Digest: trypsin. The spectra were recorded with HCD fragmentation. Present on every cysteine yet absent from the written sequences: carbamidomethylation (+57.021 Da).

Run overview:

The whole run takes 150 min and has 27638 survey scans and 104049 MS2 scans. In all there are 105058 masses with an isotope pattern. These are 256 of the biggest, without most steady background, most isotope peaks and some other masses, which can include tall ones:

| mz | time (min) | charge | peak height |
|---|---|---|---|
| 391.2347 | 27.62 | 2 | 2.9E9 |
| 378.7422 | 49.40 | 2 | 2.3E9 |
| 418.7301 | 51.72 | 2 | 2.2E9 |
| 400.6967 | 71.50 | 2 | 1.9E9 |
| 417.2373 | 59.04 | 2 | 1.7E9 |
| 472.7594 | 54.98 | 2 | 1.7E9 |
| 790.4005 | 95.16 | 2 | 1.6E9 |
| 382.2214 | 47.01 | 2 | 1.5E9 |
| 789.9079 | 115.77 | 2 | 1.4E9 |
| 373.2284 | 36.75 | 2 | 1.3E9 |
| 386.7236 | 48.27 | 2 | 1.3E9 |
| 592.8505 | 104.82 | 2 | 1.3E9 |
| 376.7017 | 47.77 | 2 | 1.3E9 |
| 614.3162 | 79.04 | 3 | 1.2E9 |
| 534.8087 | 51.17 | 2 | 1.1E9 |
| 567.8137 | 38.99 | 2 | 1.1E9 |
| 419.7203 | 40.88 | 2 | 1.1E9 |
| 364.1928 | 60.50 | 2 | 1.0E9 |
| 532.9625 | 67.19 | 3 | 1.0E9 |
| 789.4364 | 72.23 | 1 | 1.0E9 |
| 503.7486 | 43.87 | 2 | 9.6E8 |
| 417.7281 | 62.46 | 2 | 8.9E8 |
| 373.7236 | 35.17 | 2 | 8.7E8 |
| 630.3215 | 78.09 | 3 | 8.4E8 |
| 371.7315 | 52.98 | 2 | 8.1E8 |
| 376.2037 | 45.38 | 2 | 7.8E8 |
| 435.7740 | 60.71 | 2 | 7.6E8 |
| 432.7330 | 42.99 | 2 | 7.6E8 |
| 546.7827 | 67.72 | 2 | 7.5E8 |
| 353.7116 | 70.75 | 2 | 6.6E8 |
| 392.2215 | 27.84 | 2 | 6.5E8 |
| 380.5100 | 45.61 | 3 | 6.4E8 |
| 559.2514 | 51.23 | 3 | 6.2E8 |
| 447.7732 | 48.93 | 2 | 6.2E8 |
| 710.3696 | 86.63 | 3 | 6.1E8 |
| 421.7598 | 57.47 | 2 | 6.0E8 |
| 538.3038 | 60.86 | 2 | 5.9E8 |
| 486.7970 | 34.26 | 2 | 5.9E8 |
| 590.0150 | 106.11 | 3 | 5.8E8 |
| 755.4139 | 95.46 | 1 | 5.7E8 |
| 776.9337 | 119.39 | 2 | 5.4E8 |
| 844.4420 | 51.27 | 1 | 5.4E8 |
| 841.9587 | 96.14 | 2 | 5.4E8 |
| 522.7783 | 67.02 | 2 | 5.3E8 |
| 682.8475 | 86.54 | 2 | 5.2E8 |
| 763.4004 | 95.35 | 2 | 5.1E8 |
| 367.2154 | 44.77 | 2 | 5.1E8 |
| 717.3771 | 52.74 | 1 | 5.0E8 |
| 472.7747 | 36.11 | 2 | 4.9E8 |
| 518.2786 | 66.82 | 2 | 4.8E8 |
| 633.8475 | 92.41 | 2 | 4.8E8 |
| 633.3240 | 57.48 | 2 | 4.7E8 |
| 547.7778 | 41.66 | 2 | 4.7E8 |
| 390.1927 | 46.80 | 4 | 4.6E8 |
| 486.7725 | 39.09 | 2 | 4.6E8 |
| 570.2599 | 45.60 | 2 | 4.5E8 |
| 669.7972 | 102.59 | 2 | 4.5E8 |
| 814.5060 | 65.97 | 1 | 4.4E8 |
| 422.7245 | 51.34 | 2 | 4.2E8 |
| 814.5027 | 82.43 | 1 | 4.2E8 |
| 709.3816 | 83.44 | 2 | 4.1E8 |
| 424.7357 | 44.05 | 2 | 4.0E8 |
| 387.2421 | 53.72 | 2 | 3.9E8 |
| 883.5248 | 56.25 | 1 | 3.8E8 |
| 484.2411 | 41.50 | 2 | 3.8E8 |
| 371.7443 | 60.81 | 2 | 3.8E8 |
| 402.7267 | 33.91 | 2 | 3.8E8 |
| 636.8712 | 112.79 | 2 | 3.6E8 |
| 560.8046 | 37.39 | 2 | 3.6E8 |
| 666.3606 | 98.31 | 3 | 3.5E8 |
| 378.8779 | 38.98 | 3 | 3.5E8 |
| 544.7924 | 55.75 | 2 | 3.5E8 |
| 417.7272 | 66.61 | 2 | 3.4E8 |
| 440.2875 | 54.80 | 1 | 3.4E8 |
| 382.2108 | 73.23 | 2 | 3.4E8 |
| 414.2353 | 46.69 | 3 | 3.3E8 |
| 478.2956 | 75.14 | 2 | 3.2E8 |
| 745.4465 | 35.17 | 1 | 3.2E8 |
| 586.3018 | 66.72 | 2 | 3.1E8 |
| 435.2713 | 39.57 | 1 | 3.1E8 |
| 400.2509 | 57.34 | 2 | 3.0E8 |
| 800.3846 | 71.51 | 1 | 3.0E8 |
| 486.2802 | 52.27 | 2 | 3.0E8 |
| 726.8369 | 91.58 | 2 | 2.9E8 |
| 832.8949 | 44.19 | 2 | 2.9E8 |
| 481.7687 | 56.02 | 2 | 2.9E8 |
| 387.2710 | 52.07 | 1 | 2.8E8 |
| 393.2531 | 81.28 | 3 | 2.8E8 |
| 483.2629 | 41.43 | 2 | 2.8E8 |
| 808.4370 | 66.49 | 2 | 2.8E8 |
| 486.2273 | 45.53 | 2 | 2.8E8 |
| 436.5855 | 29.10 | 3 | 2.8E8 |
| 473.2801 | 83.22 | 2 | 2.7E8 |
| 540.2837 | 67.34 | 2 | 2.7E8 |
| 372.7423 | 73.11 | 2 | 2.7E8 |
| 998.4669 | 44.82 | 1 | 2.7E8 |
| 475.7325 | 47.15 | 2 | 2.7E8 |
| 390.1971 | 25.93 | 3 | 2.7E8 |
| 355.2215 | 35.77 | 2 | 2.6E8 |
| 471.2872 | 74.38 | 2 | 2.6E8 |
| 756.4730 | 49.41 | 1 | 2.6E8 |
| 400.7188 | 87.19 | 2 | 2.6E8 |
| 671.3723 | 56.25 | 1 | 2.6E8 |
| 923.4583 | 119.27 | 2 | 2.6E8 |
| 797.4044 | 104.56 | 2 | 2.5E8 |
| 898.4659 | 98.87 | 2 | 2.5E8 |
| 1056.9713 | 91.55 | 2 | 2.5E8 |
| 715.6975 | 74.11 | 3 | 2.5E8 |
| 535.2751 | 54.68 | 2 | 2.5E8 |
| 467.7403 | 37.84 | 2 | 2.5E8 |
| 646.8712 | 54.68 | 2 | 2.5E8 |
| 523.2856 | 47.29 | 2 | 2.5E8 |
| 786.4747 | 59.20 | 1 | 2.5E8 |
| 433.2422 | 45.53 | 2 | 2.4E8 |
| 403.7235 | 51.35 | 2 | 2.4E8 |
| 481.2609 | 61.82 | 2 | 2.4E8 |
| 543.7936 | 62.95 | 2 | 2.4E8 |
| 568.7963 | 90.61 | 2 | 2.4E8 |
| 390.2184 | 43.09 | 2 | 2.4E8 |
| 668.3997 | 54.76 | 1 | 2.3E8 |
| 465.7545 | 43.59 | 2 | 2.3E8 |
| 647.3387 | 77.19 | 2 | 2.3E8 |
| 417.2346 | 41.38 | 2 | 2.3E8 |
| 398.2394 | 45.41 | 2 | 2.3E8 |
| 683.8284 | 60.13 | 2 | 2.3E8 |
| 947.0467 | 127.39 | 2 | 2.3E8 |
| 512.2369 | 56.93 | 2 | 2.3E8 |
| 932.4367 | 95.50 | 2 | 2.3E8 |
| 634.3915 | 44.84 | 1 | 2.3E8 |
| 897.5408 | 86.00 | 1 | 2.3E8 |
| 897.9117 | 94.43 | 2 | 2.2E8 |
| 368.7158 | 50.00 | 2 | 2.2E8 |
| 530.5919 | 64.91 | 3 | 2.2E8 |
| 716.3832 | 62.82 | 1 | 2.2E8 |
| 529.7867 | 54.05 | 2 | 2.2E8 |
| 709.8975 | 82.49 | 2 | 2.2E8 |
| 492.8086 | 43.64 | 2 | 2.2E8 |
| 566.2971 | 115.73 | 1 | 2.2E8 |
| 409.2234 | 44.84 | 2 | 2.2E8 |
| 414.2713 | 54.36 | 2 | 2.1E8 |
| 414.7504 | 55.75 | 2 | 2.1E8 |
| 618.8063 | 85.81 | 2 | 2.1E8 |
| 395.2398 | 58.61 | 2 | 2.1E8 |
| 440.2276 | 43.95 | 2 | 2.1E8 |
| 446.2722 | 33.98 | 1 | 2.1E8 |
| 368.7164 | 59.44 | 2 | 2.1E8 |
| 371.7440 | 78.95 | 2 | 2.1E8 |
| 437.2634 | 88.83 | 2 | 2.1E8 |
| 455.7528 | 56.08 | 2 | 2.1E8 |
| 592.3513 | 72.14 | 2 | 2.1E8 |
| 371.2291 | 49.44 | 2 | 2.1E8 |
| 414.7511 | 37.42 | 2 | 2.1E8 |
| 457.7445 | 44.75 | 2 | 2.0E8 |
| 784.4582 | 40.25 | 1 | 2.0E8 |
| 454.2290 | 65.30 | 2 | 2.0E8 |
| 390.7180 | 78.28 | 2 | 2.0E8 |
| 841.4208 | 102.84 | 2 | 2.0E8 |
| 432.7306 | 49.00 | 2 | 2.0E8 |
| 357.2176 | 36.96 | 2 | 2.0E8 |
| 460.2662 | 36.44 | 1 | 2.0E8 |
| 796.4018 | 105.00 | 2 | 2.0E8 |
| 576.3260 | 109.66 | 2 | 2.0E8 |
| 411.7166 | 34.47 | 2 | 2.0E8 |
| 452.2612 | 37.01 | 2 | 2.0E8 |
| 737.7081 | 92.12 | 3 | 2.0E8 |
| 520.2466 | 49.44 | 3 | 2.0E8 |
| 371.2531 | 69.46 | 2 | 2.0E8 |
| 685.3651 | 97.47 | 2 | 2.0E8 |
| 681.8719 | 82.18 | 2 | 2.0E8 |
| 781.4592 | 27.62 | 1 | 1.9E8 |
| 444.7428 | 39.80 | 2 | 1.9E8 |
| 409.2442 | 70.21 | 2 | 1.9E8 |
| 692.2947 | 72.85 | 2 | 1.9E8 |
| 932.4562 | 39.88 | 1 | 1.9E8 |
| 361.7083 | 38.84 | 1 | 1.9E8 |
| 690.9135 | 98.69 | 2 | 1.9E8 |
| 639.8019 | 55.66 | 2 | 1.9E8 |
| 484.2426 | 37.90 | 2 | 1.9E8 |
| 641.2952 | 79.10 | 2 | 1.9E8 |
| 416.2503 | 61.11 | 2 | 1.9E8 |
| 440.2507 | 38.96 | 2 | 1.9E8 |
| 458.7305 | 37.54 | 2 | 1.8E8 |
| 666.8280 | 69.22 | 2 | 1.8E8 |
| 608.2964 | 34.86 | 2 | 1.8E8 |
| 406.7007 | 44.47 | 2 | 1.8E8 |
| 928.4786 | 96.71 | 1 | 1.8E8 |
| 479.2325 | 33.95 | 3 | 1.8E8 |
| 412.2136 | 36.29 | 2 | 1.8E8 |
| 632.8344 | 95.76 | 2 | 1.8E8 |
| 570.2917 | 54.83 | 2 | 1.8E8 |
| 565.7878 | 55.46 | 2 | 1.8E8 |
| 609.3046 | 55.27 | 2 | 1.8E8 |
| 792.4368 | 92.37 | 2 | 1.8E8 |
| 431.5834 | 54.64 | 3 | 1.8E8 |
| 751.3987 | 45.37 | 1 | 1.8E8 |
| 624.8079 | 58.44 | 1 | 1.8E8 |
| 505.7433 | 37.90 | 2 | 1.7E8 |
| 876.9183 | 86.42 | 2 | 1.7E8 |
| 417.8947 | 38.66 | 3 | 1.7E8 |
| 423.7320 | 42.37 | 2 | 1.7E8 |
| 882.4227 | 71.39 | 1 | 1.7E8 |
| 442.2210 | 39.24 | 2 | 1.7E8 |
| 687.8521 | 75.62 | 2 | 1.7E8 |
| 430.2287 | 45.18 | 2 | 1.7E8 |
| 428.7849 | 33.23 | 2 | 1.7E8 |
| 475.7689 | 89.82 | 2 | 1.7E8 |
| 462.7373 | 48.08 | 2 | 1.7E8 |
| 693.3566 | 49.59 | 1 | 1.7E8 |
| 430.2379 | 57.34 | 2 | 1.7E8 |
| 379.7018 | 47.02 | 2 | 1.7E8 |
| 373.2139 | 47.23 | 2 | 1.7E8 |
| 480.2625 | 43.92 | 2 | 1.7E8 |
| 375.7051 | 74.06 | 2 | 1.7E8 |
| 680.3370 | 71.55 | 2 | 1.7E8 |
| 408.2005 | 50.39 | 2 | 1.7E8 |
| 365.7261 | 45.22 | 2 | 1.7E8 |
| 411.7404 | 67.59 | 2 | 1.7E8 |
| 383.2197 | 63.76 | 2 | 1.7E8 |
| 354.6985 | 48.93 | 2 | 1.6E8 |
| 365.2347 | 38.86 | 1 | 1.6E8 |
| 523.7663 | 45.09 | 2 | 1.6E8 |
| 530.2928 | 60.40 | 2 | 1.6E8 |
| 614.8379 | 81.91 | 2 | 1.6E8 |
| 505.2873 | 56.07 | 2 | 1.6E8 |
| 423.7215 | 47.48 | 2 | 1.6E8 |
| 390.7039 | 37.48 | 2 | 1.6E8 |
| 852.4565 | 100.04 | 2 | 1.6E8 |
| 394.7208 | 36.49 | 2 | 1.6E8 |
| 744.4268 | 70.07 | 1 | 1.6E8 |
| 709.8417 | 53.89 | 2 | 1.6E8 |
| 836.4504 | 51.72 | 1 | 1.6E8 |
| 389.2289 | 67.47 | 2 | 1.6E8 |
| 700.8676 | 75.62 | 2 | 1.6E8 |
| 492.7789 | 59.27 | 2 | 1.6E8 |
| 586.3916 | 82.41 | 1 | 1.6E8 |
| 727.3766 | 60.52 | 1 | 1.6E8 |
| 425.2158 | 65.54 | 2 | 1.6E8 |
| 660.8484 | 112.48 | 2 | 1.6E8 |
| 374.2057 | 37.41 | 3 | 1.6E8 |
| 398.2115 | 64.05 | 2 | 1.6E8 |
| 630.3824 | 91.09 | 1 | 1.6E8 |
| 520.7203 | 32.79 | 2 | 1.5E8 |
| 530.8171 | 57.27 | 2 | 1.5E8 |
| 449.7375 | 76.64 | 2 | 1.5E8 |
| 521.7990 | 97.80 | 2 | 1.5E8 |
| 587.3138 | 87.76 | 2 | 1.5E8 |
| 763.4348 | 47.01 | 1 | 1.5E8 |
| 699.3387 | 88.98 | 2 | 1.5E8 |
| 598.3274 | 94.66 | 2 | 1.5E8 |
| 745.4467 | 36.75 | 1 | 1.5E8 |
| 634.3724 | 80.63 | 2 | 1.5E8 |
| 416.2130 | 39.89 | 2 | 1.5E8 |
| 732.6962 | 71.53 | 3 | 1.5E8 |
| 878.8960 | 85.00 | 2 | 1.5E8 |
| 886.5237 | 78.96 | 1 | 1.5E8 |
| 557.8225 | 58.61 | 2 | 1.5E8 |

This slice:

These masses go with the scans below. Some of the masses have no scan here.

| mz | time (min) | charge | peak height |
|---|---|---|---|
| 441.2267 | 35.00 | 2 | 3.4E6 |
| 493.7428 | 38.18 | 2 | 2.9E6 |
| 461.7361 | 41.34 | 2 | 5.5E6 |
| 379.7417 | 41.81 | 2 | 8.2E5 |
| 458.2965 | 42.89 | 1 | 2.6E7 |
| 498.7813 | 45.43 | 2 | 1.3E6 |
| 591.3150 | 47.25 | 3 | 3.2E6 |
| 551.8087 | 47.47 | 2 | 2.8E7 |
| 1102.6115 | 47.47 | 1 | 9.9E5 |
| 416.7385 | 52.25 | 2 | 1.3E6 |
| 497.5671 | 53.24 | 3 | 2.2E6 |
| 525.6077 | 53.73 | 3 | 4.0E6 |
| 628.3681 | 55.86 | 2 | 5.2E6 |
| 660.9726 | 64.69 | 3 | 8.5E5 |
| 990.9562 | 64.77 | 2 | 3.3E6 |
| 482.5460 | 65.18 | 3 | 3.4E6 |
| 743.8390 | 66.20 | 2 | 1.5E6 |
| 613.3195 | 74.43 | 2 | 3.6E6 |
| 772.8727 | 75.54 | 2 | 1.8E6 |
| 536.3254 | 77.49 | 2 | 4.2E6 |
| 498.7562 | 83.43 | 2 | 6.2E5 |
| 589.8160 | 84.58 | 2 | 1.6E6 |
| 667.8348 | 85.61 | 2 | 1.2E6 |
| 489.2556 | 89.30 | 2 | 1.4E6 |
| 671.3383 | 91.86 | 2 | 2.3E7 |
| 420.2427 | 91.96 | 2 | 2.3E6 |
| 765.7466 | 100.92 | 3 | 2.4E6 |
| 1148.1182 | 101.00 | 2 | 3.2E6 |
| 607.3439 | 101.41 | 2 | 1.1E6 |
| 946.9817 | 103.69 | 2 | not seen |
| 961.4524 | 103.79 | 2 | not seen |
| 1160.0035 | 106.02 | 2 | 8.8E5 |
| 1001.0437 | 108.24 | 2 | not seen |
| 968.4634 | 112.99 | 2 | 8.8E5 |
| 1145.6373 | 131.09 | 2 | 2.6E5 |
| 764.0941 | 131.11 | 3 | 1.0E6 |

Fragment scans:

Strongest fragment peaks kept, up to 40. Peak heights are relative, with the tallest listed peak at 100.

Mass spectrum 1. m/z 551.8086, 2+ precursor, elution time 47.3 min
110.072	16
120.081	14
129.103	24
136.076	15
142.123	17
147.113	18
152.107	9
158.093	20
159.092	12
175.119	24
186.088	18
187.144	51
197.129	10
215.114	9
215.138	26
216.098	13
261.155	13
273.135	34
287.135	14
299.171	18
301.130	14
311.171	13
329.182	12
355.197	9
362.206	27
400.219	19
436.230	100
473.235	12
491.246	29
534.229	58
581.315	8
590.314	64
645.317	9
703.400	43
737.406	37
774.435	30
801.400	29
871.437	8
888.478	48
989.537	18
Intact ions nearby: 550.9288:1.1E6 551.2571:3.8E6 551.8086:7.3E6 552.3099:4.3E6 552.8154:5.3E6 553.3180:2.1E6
Identified fragments:
mz,ion
147.11,y1
261.16,y2
362.21,y3
491.25,y4
590.31,y5
703.40,y6
774.44,y7
888.48,y8
215.14,b2
329.18,b3
400.22,b4
129.10,y1-H2O
473.24,y4-H2O
436.23,y8-NH3 2+
197.13,b2-H2O
311.17,b3-H2O
187.14,a2
158.09,internal-NA-CO
186.09,internal-NA
216.10,internal-TN
287.14,internal-TNA
299.17,internal-NAI
Peptide: LTNAIVETNK
Chance of being right: 99%

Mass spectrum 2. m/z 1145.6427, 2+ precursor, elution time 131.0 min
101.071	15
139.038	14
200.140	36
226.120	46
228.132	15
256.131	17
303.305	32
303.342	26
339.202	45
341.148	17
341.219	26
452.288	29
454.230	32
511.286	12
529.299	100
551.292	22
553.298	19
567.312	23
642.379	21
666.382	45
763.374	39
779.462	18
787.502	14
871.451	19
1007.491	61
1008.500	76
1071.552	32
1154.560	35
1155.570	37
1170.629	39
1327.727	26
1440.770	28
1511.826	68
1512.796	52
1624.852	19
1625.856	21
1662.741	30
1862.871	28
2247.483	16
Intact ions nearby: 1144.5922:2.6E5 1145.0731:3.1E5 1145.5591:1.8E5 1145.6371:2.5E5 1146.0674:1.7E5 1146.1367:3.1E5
Identified fragments:
mz,ion
529.30,y5
642.38,y6
871.45,y8
1071.55,y10
1170.63,y11
1440.77,y14
1511.83,y15
553.30,b5
666.38,b6
779.46,b7
511.29,y5-H2O
339.20,internal-PQL
341.15,internal-DPQ
452.29,internal-PQLI
454.23,internal-DPQL
101.07,Imm-Q
Peptide: LVDPQLIANGVVSLDNLPGVEK
Chance of being right: 90%

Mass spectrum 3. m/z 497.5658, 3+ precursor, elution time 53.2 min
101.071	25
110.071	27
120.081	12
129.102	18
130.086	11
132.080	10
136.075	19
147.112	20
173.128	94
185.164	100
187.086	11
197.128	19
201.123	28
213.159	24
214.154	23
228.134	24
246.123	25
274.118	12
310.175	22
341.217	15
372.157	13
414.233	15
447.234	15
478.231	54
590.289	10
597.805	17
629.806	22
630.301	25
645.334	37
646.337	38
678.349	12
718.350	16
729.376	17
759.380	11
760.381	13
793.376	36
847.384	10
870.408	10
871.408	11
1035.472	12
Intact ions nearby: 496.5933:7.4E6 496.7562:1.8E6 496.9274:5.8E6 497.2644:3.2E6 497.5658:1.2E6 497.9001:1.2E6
Identified fragments:
mz,ion
147.11,y1
590.29,y5
718.35,y6
847.38,y7
274.12,b2
129.10,y1-H2O
130.09,y1-NH3
246.12,a2
101.07,Imm-Q
Peptide: SWEQLEQDDGRK
Chance of being right: 90%

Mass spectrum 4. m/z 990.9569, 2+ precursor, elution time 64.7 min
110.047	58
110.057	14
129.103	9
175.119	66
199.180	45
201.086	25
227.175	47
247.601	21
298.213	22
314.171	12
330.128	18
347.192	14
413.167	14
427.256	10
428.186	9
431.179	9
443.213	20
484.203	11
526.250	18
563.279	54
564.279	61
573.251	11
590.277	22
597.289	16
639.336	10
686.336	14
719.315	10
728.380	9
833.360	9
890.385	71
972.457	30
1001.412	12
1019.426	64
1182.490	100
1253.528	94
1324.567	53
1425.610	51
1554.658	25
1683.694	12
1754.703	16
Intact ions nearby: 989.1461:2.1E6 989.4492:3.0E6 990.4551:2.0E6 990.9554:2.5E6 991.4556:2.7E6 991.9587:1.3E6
Identified fragments:
mz,ion
347.19,y3
590.28,y5
719.32,y6
833.36,y7
890.39,y8
1019.43,y9
1182.49,y10
1253.53,y11
1324.57,y12
1425.61,y13
1554.66,y14
1683.69,y15
227.18,b2
298.21,b3
427.26,b4
728.38,b7
129.10,y1-H2O
573.25,y5-NH3
1001.41,y9-H2O
639.34,b6-H2O
199.18,a2
201.09,internal-AE
314.17,internal-LAE
330.13,internal-AEE
431.18,internal-AEET
443.21,internal-LAEE
Peptide: ILAEETAAYEGNENEAEK
Chance of being right: 99%

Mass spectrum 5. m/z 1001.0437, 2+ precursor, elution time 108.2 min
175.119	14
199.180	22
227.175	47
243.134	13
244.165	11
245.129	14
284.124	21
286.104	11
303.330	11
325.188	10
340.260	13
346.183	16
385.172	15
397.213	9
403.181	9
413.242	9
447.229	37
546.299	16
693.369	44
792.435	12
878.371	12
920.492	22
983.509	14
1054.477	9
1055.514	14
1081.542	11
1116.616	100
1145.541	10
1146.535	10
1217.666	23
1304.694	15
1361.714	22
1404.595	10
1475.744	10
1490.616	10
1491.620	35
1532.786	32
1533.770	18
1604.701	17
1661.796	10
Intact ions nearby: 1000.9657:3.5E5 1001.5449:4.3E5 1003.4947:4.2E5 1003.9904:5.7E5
Identified fragments:
mz,ion
175.12,y1
346.18,y3
447.23,y4
546.30,y5
693.37,y6
792.44,y7
920.49,y8
1116.62,y10
1217.67,y11
1304.69,y12
1361.71,y13
1475.74,y14
1532.79,y15
227.18,b2
340.26,b3
199.18,a2
243.13,internal-LE
325.19,internal-PVQ
413.24,internal-LLEG
Peptide: ILLEGNGSTPVQVFVTGNR
Chance of being right: 99%

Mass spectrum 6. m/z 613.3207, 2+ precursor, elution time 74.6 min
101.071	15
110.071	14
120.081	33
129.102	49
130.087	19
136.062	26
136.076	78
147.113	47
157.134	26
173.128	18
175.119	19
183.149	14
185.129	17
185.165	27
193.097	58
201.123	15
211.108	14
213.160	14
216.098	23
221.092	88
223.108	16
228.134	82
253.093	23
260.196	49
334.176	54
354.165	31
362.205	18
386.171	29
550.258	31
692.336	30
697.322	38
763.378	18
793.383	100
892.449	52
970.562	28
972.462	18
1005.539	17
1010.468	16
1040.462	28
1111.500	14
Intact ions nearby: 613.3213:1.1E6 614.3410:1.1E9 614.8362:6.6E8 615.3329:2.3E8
Identified fragments:
mz,ion
147.11,y1
362.21,y3
692.34,y6
793.38,y7
892.45,y8
1005.54,y9
221.09,b2
334.18,b3
129.10,y1-H2O
130.09,y1-NH3
193.10,a2
173.13,internal-VT-CO
185.17,internal-LV-CO
201.12,internal-VT
213.16,internal-LV
216.10,internal-SQ
101.07,Imm-Q
136.08,Imm-Y
Peptide: GYLVTGSWSQK
Chance of being right: 90%

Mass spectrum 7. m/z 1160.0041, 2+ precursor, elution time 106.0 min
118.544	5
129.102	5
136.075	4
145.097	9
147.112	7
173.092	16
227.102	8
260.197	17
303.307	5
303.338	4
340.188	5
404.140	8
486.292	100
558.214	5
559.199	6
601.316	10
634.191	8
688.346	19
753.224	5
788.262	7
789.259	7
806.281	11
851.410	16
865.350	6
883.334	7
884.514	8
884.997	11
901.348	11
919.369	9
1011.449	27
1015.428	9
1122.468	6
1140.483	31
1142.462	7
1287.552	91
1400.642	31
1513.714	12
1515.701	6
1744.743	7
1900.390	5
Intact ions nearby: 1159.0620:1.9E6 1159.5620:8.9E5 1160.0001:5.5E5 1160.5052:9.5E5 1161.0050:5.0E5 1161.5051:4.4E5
Identified fragments:
mz,ion
147.11,y1
260.20,y2
486.29,y4
601.32,y5
688.35,y6
851.41,y7
1011.45,y8
1140.48,y9
1287.55,y10
1400.64,y11
1513.71,y12
173.09,b2
806.28,b8
919.37,b9
129.10,y1-H2O
1122.47,y9-H2O
558.21,b6-H2O
559.20,b6-NH3
788.26,b8-H2O
789.26,b8-NH3
901.35,b9-H2O
1015.43,b10-NH3
145.10,a2
227.10,internal-PE
340.19,internal-PEL
404.14,internal-SSND
136.08,Imm-Y
Peptide: TASSNDDDLIFECYSDPELK
Chance of being right: 99%

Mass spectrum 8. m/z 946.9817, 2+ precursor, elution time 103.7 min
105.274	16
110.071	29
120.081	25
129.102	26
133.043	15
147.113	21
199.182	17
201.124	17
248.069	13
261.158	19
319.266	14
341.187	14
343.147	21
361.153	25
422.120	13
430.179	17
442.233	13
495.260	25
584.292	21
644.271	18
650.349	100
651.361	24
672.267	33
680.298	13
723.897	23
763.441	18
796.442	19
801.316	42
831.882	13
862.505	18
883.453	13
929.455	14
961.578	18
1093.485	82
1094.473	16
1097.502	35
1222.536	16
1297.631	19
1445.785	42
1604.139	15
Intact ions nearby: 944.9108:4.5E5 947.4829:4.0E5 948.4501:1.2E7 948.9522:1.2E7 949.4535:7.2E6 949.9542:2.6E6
Identified fragments:
mz,ion
147.11,y1
650.35,y6
763.44,y7
862.51,y8
961.58,y9
1445.79,y14
248.07,b2
361.15,b3
129.10,y1-H2O
343.15,b3-H2O
430.18,b4-H2O
801.32,b8-H2O
133.04,a1
584.29,internal-PCGGLV
Peptide: CSISPCGGLVVIPSGVYK
Chance of being right: 90%

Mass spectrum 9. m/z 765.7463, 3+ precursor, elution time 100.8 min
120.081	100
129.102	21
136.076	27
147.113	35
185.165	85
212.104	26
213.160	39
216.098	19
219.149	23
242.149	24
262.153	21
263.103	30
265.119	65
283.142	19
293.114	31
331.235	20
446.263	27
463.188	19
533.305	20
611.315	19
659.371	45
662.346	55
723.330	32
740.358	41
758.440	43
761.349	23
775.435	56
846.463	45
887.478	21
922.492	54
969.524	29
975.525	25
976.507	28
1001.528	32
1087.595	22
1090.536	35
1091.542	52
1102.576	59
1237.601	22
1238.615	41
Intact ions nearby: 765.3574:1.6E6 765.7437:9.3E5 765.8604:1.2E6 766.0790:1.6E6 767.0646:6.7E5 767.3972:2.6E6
Identified fragments:
mz,ion
147.11,y1
331.24,y3
446.26,y4
659.37,y6
758.44,y7
887.48,y8
1001.53,y9
1102.58,y10
213.16,b2
129.10,y1-H2O
185.17,a2
283.14,internal-PNA
611.32,internal-PNANTL
Peptide: IVPNANTLELQTNEVNVDAIK
Chance of being right: 90%

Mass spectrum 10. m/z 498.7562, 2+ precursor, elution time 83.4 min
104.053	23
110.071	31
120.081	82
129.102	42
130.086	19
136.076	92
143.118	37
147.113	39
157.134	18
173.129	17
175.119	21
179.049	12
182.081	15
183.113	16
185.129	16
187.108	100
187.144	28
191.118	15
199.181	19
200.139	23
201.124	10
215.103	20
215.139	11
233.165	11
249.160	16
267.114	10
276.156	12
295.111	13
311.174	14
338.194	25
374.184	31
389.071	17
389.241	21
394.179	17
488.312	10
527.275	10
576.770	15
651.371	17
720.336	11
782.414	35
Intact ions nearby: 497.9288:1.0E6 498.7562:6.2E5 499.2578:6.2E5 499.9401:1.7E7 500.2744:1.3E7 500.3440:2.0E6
Identified fragments:
mz,ion
147.11,y1
276.16,y2
389.24,y3
488.31,y4
651.37,y5
782.41,y6
215.10,b2
129.10,y1-H2O
130.09,y1-NH3
187.11,a2
394.18,internal-VMY
104.05,Imm-M
136.08,Imm-Y
Peptide: DVMYVLEK
Chance of being right: 99%

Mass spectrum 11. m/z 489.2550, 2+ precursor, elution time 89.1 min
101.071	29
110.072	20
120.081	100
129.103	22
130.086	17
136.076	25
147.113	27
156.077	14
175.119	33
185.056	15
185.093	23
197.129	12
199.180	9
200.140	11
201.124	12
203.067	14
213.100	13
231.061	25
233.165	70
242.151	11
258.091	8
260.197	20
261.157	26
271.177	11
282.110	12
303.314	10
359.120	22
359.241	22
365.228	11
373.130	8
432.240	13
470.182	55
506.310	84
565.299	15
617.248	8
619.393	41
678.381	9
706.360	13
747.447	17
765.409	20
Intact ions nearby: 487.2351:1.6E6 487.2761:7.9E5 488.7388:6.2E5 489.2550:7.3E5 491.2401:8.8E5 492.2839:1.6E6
Identified fragments:
mz,ion
175.12,y1
359.24,y3
506.31,y4
619.39,y5
747.45,y6
231.06,b2
359.12,b3
271.18,y2-NH3
203.07,a2
101.07,Imm-Q
120.08,Imm-F
Peptide: DDQIFALR
Chance of being right: 99%

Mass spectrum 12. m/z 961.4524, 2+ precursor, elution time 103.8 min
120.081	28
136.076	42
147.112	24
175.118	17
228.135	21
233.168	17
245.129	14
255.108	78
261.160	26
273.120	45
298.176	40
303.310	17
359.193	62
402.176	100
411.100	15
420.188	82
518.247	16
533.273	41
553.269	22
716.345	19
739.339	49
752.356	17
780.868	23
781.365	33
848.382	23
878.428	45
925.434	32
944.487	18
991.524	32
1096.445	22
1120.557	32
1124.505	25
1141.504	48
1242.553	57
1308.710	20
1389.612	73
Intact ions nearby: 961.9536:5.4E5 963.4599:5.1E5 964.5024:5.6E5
Identified fragments:
mz,ion
147.11,y1
359.19,y3
553.27,y5
739.34,y7
925.43,y9
1141.50,y11
1242.55,y12
1389.61,y13
273.12,b3
420.19,b4
533.27,b5
1124.51,y11-NH3
255.11,b3-H2O
402.18,b4-H2O
245.13,a3
261.16,internal-FL
120.08,Imm-F
Peptide: [+43.0058]-AGTFLFTSESVGEGHPDK
Chance of being right: 90%

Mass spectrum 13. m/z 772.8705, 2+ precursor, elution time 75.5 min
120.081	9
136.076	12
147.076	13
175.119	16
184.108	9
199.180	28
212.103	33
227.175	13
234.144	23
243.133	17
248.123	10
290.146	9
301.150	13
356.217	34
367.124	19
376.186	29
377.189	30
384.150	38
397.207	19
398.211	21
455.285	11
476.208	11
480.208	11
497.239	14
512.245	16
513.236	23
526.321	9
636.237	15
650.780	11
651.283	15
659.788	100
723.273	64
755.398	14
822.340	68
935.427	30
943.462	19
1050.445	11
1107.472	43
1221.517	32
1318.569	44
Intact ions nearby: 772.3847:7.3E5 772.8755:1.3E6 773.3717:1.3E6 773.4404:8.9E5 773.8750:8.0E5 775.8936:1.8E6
Identified fragments:
mz,ion
175.12,y1
290.15,y2
476.21,y4
636.24,y5
723.27,y6
822.34,y7
935.43,y8
1050.45,y9
1107.47,y10
1221.52,y11
1318.57,y12
659.79,y12 2+
227.18,b2
650.78,y12-H2O 2+
199.18,a2
184.11,internal-PN-CO
212.10,internal-PN
384.15,internal-PNGD
651.28,y12-H2O 2+ iso1
Peptide: LLPNGDIVSCGEDR
Chance of being right: 99%

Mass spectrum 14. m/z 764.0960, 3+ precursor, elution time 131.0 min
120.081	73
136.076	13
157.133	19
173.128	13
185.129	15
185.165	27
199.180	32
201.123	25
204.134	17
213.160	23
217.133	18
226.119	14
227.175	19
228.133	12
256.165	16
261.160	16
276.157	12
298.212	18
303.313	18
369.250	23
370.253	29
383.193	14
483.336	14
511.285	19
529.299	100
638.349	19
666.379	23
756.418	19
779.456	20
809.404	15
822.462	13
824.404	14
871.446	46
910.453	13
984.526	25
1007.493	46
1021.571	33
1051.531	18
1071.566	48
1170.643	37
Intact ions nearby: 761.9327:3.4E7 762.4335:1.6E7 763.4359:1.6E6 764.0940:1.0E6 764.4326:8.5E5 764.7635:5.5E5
Same neutral mass as scan 2, at another charge and at about the same time. Recurring here: scan 2's b6, b7, y5, y8, y10 and y11.
Identified fragments:
mz,ion
276.16,y2
529.30,y5
756.42,y7
871.45,y8
984.53,y9
1071.57,y10
1170.64,y11
213.16,b2
666.38,b6
779.46,b7
1021.57,b10
511.29,y5-H2O
185.17,a2
157.13,internal-IA-CO
173.13,internal-SL-CO
185.13,internal-IA
199.18,internal-LI-CO
201.12,internal-SL
226.12,internal-PQ
227.18,internal-LI
228.13,internal-NL
256.17,internal-GVV
298.21,internal-LIA
383.19,internal-PGVE
Peptide: LVDPQLIANGVVSLDNLPGVEK
Chance of being right: 99%

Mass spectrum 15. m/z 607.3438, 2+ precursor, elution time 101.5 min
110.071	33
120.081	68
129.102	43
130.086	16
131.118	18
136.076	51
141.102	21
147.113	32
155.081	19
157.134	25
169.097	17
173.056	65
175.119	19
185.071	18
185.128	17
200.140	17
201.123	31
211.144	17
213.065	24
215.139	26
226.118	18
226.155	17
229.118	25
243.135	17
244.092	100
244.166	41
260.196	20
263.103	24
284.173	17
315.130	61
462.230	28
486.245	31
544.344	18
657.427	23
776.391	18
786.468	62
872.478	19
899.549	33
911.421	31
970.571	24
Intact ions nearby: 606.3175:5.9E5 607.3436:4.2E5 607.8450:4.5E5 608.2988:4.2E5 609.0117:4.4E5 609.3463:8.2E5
Identified fragments:
mz,ion
147.11,y1
260.20,y2
544.34,y5
657.43,y6
786.47,y7
899.55,y8
173.06,b2
244.09,b3
315.13,b4
129.10,y1-H2O
130.09,y1-NH3
Peptide: DGAAIEINGLLK
Chance of being right: 99%

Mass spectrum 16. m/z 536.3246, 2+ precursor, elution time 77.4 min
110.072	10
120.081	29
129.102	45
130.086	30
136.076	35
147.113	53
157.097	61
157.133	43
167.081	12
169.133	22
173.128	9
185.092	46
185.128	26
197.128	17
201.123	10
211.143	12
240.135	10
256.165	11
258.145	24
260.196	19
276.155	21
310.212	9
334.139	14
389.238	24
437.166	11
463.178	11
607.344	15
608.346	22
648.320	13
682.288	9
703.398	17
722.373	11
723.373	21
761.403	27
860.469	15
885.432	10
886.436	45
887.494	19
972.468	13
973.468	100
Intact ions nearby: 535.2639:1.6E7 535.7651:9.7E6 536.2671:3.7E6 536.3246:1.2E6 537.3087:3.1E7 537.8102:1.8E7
Identified fragments:
mz,ion
147.11,y1
260.20,y2
703.40,y6
185.13,b2
256.17,b3
129.10,y1-H2O
130.09,y1-NH3
157.13,a2
Peptide: AIAIIQSDLK
Chance of being right: 99%

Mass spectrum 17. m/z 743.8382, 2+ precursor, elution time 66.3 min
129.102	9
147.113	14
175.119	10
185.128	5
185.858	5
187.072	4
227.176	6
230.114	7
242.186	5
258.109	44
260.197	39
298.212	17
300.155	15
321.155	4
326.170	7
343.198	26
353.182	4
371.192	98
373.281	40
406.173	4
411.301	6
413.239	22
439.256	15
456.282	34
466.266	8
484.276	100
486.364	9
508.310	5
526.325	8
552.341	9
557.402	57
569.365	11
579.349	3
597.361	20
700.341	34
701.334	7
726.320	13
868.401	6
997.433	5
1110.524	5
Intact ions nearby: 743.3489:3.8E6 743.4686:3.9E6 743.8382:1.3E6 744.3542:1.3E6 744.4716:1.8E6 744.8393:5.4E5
Identified fragments: -
Peptide: unassigned

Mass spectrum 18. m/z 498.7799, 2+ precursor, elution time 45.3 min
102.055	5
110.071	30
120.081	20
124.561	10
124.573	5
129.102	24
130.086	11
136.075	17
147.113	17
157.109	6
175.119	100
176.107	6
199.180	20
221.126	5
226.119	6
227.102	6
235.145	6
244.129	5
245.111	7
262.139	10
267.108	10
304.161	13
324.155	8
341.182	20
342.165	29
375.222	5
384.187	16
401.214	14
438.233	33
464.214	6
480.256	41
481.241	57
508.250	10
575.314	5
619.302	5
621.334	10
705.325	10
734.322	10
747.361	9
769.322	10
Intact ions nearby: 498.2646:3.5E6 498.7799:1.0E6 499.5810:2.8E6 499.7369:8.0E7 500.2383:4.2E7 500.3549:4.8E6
Identified fragments:
mz,ion
147.11,y1
262.14,y2
375.22,y3
267.11,b2
508.25,b4
621.33,b5
129.10,y1-H2O
130.09,y1-NH3
244.13,y2-H2O
245.11,y2-NH3
480.26,a4
102.06,Imm-E
110.07,Imm-H
Peptide: HEQLLLDK picked at isotope +1
Chance of being right: 99%

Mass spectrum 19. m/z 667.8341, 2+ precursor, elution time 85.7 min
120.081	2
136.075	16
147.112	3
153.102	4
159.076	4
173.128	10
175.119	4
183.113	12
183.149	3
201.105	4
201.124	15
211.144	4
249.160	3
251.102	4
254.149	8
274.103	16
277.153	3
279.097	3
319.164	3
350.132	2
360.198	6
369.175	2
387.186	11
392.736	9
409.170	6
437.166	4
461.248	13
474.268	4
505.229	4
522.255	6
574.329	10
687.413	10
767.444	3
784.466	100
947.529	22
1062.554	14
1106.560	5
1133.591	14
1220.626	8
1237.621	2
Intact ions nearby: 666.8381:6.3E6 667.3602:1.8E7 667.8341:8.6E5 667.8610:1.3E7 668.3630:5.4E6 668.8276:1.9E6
Identified fragments:
mz,ion
147.11,y1
1106.56,y10
1237.62,y11
201.11,a2
120.08,Imm-F
136.08,Imm-Y
Peptide: PMGGFVHYGEIK
Chance of being right: 50%
Runners-up: anything else (confidence 50%)

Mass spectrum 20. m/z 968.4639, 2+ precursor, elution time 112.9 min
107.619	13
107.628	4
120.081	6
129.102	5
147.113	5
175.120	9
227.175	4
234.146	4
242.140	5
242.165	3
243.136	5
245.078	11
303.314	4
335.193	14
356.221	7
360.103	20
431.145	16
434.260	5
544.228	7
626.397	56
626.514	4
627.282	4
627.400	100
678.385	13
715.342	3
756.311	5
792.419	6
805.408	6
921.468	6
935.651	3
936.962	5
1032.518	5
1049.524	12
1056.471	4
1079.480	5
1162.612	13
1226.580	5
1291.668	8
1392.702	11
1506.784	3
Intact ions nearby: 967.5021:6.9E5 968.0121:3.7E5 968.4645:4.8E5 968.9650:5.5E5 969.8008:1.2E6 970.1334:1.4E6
Identified fragments:
mz,ion
147.11,y1
234.15,y2
335.19,y3
434.26,y4
678.39,y6
792.42,y7
921.47,y8
1049.52,y9
1162.61,y10
1291.67,y11
1392.70,y12
245.08,b2
360.10,b3
431.15,b4
544.23,b5
129.10,y1-H2O
1032.52,y9-NH3
756.31,b7-H2O
120.08,Imm-F
Peptide: DEDALTEIQENPFVTSK
Chance of being right: 99%

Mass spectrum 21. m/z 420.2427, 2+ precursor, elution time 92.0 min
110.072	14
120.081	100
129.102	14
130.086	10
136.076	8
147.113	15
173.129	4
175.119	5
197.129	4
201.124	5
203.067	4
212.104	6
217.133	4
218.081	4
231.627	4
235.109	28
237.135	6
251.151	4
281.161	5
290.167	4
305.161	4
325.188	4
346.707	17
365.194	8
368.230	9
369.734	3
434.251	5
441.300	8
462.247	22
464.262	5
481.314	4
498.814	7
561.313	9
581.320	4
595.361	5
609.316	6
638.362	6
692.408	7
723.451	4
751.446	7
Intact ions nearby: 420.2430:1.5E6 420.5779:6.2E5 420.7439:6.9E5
Identified fragments:
mz,ion
368.23,y3
481.31,y4
595.36,y5
692.41,y6
346.71,y6 2+
609.32,b5
305.16,b5 2+
217.13,a2
581.32,a5
212.10,internal-PN
237.14,internal-HV
251.15,internal-LH
325.19,internal-PNL
365.19,internal-NLH
462.25,internal-PNLH
464.26,internal-NLHV
561.31,internal-PNLHV
110.07,Imm-H
120.08,Imm-F
Peptide: FPNLHVL
Chance of being right: 98%

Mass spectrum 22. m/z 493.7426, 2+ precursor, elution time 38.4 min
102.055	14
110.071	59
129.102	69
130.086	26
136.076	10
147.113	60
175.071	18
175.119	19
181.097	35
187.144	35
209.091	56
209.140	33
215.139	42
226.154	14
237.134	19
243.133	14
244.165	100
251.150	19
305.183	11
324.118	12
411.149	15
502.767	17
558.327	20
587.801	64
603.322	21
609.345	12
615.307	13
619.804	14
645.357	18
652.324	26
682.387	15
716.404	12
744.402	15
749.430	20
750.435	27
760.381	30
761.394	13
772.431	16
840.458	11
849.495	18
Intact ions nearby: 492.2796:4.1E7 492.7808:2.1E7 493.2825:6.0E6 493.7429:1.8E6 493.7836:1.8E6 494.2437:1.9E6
Identified fragments:
mz,ion
147.11,y1
244.17,y2
558.33,y5
645.36,y6
760.38,y7
129.10,y1-H2O
130.09,y1-NH3
226.15,y2-H2O
209.09,b2-H2O
324.12,b3-H2O
411.15,b4-H2O
102.06,a1
Peptide: EPDSSNLPK
Chance of being right: 99%

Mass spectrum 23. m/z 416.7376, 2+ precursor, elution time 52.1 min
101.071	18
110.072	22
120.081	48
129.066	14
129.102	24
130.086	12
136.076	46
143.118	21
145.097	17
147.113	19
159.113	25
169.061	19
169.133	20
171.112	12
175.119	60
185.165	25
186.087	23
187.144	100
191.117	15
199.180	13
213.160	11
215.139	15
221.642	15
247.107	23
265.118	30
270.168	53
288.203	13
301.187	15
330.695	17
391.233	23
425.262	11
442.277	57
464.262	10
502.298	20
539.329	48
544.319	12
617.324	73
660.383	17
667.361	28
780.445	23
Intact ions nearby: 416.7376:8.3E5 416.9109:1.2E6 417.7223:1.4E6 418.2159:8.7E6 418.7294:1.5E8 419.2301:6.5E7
Identified fragments:
mz,ion
175.12,y1
464.26,y3
660.38,y5
330.70,y5 2+
145.10,a2
Peptide: TAPVW[+3.9949]VR
Chance of being right: 30%
Runners-up: anything else (confidence 70%)

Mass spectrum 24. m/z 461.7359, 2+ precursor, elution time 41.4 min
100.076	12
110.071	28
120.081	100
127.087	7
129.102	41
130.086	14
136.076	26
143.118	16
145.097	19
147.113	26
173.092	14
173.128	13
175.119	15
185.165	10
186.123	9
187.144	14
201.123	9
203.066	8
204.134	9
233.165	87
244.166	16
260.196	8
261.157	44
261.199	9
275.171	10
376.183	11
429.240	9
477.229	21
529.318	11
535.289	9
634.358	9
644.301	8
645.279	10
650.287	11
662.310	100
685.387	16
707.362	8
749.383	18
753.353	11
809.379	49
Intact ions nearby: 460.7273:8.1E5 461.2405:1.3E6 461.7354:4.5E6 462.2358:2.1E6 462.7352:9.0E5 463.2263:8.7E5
Identified fragments:
mz,ion
147.11,y1
376.18,y3
477.23,y4
809.38,y7
261.16,b2
662.31,b6
129.10,y1-H2O
130.09,y1-NH3
644.30,b6-H2O
645.28,b6-NH3
233.17,a2
120.08,Imm-F
Peptide: LFGQTDNK
Chance of being right: 99%
Probably co-isolated: ATDVM[+15.9949]IAGK, 2+, precursor 461.24. Ions: b2 173.09, y2 204.13, y3 275.17, y5 535.29, y6 634.36, y7 749.38

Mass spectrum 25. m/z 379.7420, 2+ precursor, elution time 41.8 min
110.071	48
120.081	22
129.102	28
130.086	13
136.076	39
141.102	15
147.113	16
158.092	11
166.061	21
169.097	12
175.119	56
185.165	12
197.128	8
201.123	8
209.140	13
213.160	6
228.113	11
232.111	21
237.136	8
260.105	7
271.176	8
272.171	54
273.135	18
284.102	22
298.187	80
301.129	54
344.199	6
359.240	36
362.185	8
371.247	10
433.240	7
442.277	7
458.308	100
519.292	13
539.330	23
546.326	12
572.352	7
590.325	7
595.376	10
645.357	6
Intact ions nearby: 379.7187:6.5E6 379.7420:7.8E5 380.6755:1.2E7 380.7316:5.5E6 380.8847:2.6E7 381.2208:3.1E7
Identified fragments:
mz,ion
147.11,y1
433.24,y5
546.33,y6
213.16,b2
129.10,y1-H2O
130.09,y1-NH3
185.17,a2
Peptide: VLITGAGK
Chance of being right: 60%
Runners-up: anything else (confidence 40%)

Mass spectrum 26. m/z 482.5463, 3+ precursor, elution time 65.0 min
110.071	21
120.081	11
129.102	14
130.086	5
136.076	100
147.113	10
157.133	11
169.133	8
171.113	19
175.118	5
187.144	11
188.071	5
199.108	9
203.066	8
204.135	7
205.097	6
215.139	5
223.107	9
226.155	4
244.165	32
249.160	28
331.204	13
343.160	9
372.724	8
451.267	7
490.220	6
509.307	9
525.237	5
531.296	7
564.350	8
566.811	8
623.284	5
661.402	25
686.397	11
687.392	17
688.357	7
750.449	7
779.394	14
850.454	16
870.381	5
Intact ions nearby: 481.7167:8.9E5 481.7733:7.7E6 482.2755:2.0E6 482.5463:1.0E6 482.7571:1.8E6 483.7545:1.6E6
Identified fragments:
mz,ion
205.10,y1
623.28,y5-H2O
223.11,a2
110.07,Imm-H
136.08,Imm-Y
Peptide: YSGVCHTDLHAW
Chance of being right: 50%
Runners-up: anything else (confidence 50%)

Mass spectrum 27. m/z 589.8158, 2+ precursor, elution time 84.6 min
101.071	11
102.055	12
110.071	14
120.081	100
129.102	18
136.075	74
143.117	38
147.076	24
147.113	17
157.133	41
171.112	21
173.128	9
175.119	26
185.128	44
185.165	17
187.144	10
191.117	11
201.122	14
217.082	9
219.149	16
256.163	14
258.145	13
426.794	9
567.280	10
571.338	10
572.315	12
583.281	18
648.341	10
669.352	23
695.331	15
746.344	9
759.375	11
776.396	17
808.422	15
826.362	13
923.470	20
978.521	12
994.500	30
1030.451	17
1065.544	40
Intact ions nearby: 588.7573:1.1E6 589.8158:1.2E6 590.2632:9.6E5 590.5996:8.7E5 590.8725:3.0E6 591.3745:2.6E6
Identified fragments:
mz,ion
147.11,y1
648.34,y5
776.40,y6
923.47,y7
994.50,y8
1065.54,y9
185.13,b2
256.16,b3
129.10,y1-H2O
258.15,y2-NH3
759.38,y6-NH3
157.13,a2
101.07,Imm-Q
102.06,Imm-E
120.08,Imm-F
Peptide: IAAFQEMLQK
Chance of being right: 99%

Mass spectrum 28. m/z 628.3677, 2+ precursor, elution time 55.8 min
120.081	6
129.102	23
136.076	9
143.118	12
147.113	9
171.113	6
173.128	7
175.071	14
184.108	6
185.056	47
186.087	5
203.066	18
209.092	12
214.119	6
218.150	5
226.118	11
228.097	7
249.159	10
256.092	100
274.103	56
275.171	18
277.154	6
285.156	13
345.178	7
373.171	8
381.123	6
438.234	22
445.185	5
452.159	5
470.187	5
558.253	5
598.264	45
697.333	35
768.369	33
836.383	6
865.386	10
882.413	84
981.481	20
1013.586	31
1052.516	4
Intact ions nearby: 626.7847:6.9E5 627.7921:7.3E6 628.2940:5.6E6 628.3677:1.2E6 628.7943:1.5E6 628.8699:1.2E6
Identified fragments:
mz,ion
147.11,y1
218.15,y2
1013.59,y9
129.10,y1-H2O
226.12,b2-NH3
275.17,b5-NH3 2+
Peptide: NKPLLTEELAK
Chance of being right: 70%
Runners-up: anything else (confidence 30%)

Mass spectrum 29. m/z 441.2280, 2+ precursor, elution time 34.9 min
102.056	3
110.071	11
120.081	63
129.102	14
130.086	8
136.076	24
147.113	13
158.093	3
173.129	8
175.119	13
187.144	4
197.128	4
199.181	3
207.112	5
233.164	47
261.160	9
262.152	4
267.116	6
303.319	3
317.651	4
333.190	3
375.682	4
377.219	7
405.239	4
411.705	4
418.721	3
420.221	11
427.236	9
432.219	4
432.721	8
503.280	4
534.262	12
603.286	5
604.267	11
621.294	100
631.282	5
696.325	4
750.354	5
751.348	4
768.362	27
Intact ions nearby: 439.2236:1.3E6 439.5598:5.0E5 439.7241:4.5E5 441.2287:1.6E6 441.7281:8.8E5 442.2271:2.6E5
Identified fragments:
mz,ion
175.12,y1
262.15,y2
333.19,y3
420.22,y4
534.26,y5
621.29,y6
768.36,y7
261.16,b2
158.09,y1-NH3
604.27,y6-NH3
750.35,y7-H2O
751.35,y7-NH3
375.68,y7-H2O 2+
603.29,b6-NH3
233.16,a2
432.22,p-H2O 2+
432.72,p-NH3 2+
120.08,Imm-F
Peptide: LFSNSASR
Chance of being right: 99%

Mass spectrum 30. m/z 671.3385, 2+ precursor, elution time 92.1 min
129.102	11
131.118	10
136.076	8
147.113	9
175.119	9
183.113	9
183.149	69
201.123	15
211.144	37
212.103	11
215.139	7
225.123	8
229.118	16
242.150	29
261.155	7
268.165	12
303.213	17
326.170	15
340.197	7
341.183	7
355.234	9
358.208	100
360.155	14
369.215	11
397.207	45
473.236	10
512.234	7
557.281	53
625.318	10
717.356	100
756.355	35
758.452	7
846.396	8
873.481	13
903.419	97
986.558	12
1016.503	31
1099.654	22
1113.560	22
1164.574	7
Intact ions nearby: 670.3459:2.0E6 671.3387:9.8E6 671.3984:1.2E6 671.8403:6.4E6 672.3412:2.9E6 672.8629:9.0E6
Identified fragments:
mz,ion
147.11,y1
261.16,y2
358.21,y3
473.24,y4
717.36,y6
846.40,y7
903.42,y8
1016.50,y9
1113.56,y10
557.28,y10 2+
229.12,b2
326.17,b3
625.32,b6
129.10,y1-H2O
340.20,y3-H2O
341.18,y3-NH3
201.12,a2
183.15,internal-PL-CO
211.14,internal-PL
212.10,internal-PN
268.17,internal-PLG
360.16,internal-PFD
397.21,internal-PLGE
Peptide: LDPLGEPFDPNK
Chance of being right: 99%

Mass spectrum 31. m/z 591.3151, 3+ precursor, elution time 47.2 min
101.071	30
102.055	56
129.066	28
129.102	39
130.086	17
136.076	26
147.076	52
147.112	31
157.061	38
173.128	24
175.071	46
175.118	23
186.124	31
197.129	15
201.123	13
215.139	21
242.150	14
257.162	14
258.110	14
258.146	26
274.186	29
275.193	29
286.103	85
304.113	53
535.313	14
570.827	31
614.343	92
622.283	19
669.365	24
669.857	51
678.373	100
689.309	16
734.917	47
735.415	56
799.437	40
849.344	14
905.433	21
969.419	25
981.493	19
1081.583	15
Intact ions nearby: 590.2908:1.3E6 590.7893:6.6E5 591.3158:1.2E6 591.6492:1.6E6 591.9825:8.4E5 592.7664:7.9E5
Identified fragments:
mz,ion
147.11,y1
535.31,y10 2+
570.83,y11 2+
614.34,y12 2+
678.37,y13 2+
734.92,y14 2+
799.44,y15 2+
175.07,b2
304.11,b3
129.10,y1-H2O
130.09,y1-NH3
257.16,y2-H2O
258.15,y2-NH3
669.37,y13-H2O 2+
669.86,y13-NH3 2+
157.06,b2-H2O
286.10,b3-H2O
147.08,a2
129.07,internal-AG
242.15,internal-IQ
101.07,Imm-Q
102.06,Imm-E
735.42,y14 2+ iso1
Peptide: SSEIQSAIRPAGQATQK
Chance of being right: 90%

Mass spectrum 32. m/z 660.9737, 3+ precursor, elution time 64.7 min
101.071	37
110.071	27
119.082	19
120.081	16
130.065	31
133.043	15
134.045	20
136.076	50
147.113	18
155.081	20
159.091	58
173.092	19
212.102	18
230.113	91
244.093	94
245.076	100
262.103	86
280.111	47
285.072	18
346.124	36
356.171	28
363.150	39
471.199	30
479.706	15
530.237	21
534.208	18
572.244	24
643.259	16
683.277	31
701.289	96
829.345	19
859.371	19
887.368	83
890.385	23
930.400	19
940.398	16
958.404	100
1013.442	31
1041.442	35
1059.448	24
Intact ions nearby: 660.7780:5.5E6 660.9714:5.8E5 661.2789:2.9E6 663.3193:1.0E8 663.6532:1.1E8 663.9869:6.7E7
Identified fragments:
mz,ion
147.11,y1
890.39,y8
136.08,Imm-Y
Peptide: ILAEETAAYEGNENEAEK
Chance of being right: 50%
Runners-up: anything else (confidence 50%)

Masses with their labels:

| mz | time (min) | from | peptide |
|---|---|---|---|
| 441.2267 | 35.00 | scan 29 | LFSNSASR |
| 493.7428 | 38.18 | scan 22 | EPDSSNLPK |
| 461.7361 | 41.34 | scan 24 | LFGQTDNK |
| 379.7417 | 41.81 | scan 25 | VLITGAGK (uncertain) |
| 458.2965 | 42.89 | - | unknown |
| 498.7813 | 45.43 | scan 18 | HEQLLLDK picked at isotope +1 |
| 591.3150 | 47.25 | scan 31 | SSEIQSAIRPAGQATQK |
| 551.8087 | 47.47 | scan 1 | LTNAIVETNK |
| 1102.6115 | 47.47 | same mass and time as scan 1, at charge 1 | LTNAIVETNK |
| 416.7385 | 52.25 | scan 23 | TAPVW[+3.9949]VR (only a guess) |
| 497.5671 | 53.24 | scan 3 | SWEQLEQDDGRK |
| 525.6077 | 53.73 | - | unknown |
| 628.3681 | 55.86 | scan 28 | NKPLLTEELAK (uncertain) |
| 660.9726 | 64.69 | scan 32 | ILAEETAAYEGNENEAEK (only a guess) |
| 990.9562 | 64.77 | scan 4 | ILAEETAAYEGNENEAEK |
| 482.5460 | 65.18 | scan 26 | YSGVCHTDLHAW (uncertain) |
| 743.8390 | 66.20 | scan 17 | unknown |
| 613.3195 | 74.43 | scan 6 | GYLVTGSWSQK |
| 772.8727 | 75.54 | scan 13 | LLPNGDIVSCGEDR |
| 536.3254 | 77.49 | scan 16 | AIAIIQSDLK |
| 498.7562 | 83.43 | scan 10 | DVMYVLEK |
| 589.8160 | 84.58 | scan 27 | IAAFQEMLQK |
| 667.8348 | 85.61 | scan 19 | PMGGFVHYGEIK (only a guess) |
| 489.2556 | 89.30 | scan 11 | DDQIFALR |
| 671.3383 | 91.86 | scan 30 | LDPLGEPFDPNK |
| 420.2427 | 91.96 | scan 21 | FPNLHVL |
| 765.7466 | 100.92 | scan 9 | IVPNANTLELQTNEVNVDAIK |
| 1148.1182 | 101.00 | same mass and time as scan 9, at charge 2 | IVPNANTLELQTNEVNVDAIK |
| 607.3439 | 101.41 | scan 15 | DGAAIEINGLLK |
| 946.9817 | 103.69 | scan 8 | CSISPCGGLVVIPSGVYK |
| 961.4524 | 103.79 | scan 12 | [+43.0058]-AGTFLFTSESVGEGHPDK |
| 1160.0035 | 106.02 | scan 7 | TASSNDDDLIFECYSDPELK |
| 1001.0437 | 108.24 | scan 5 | ILLEGNGSTPVQVFVTGNR |
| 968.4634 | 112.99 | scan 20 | DEDALTEIQENPFVTSK |
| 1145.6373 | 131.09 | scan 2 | LVDPQLIANGVVSLDNLPGVEK |
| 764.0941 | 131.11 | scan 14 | LVDPQLIANGVVSLDNLPGVEK |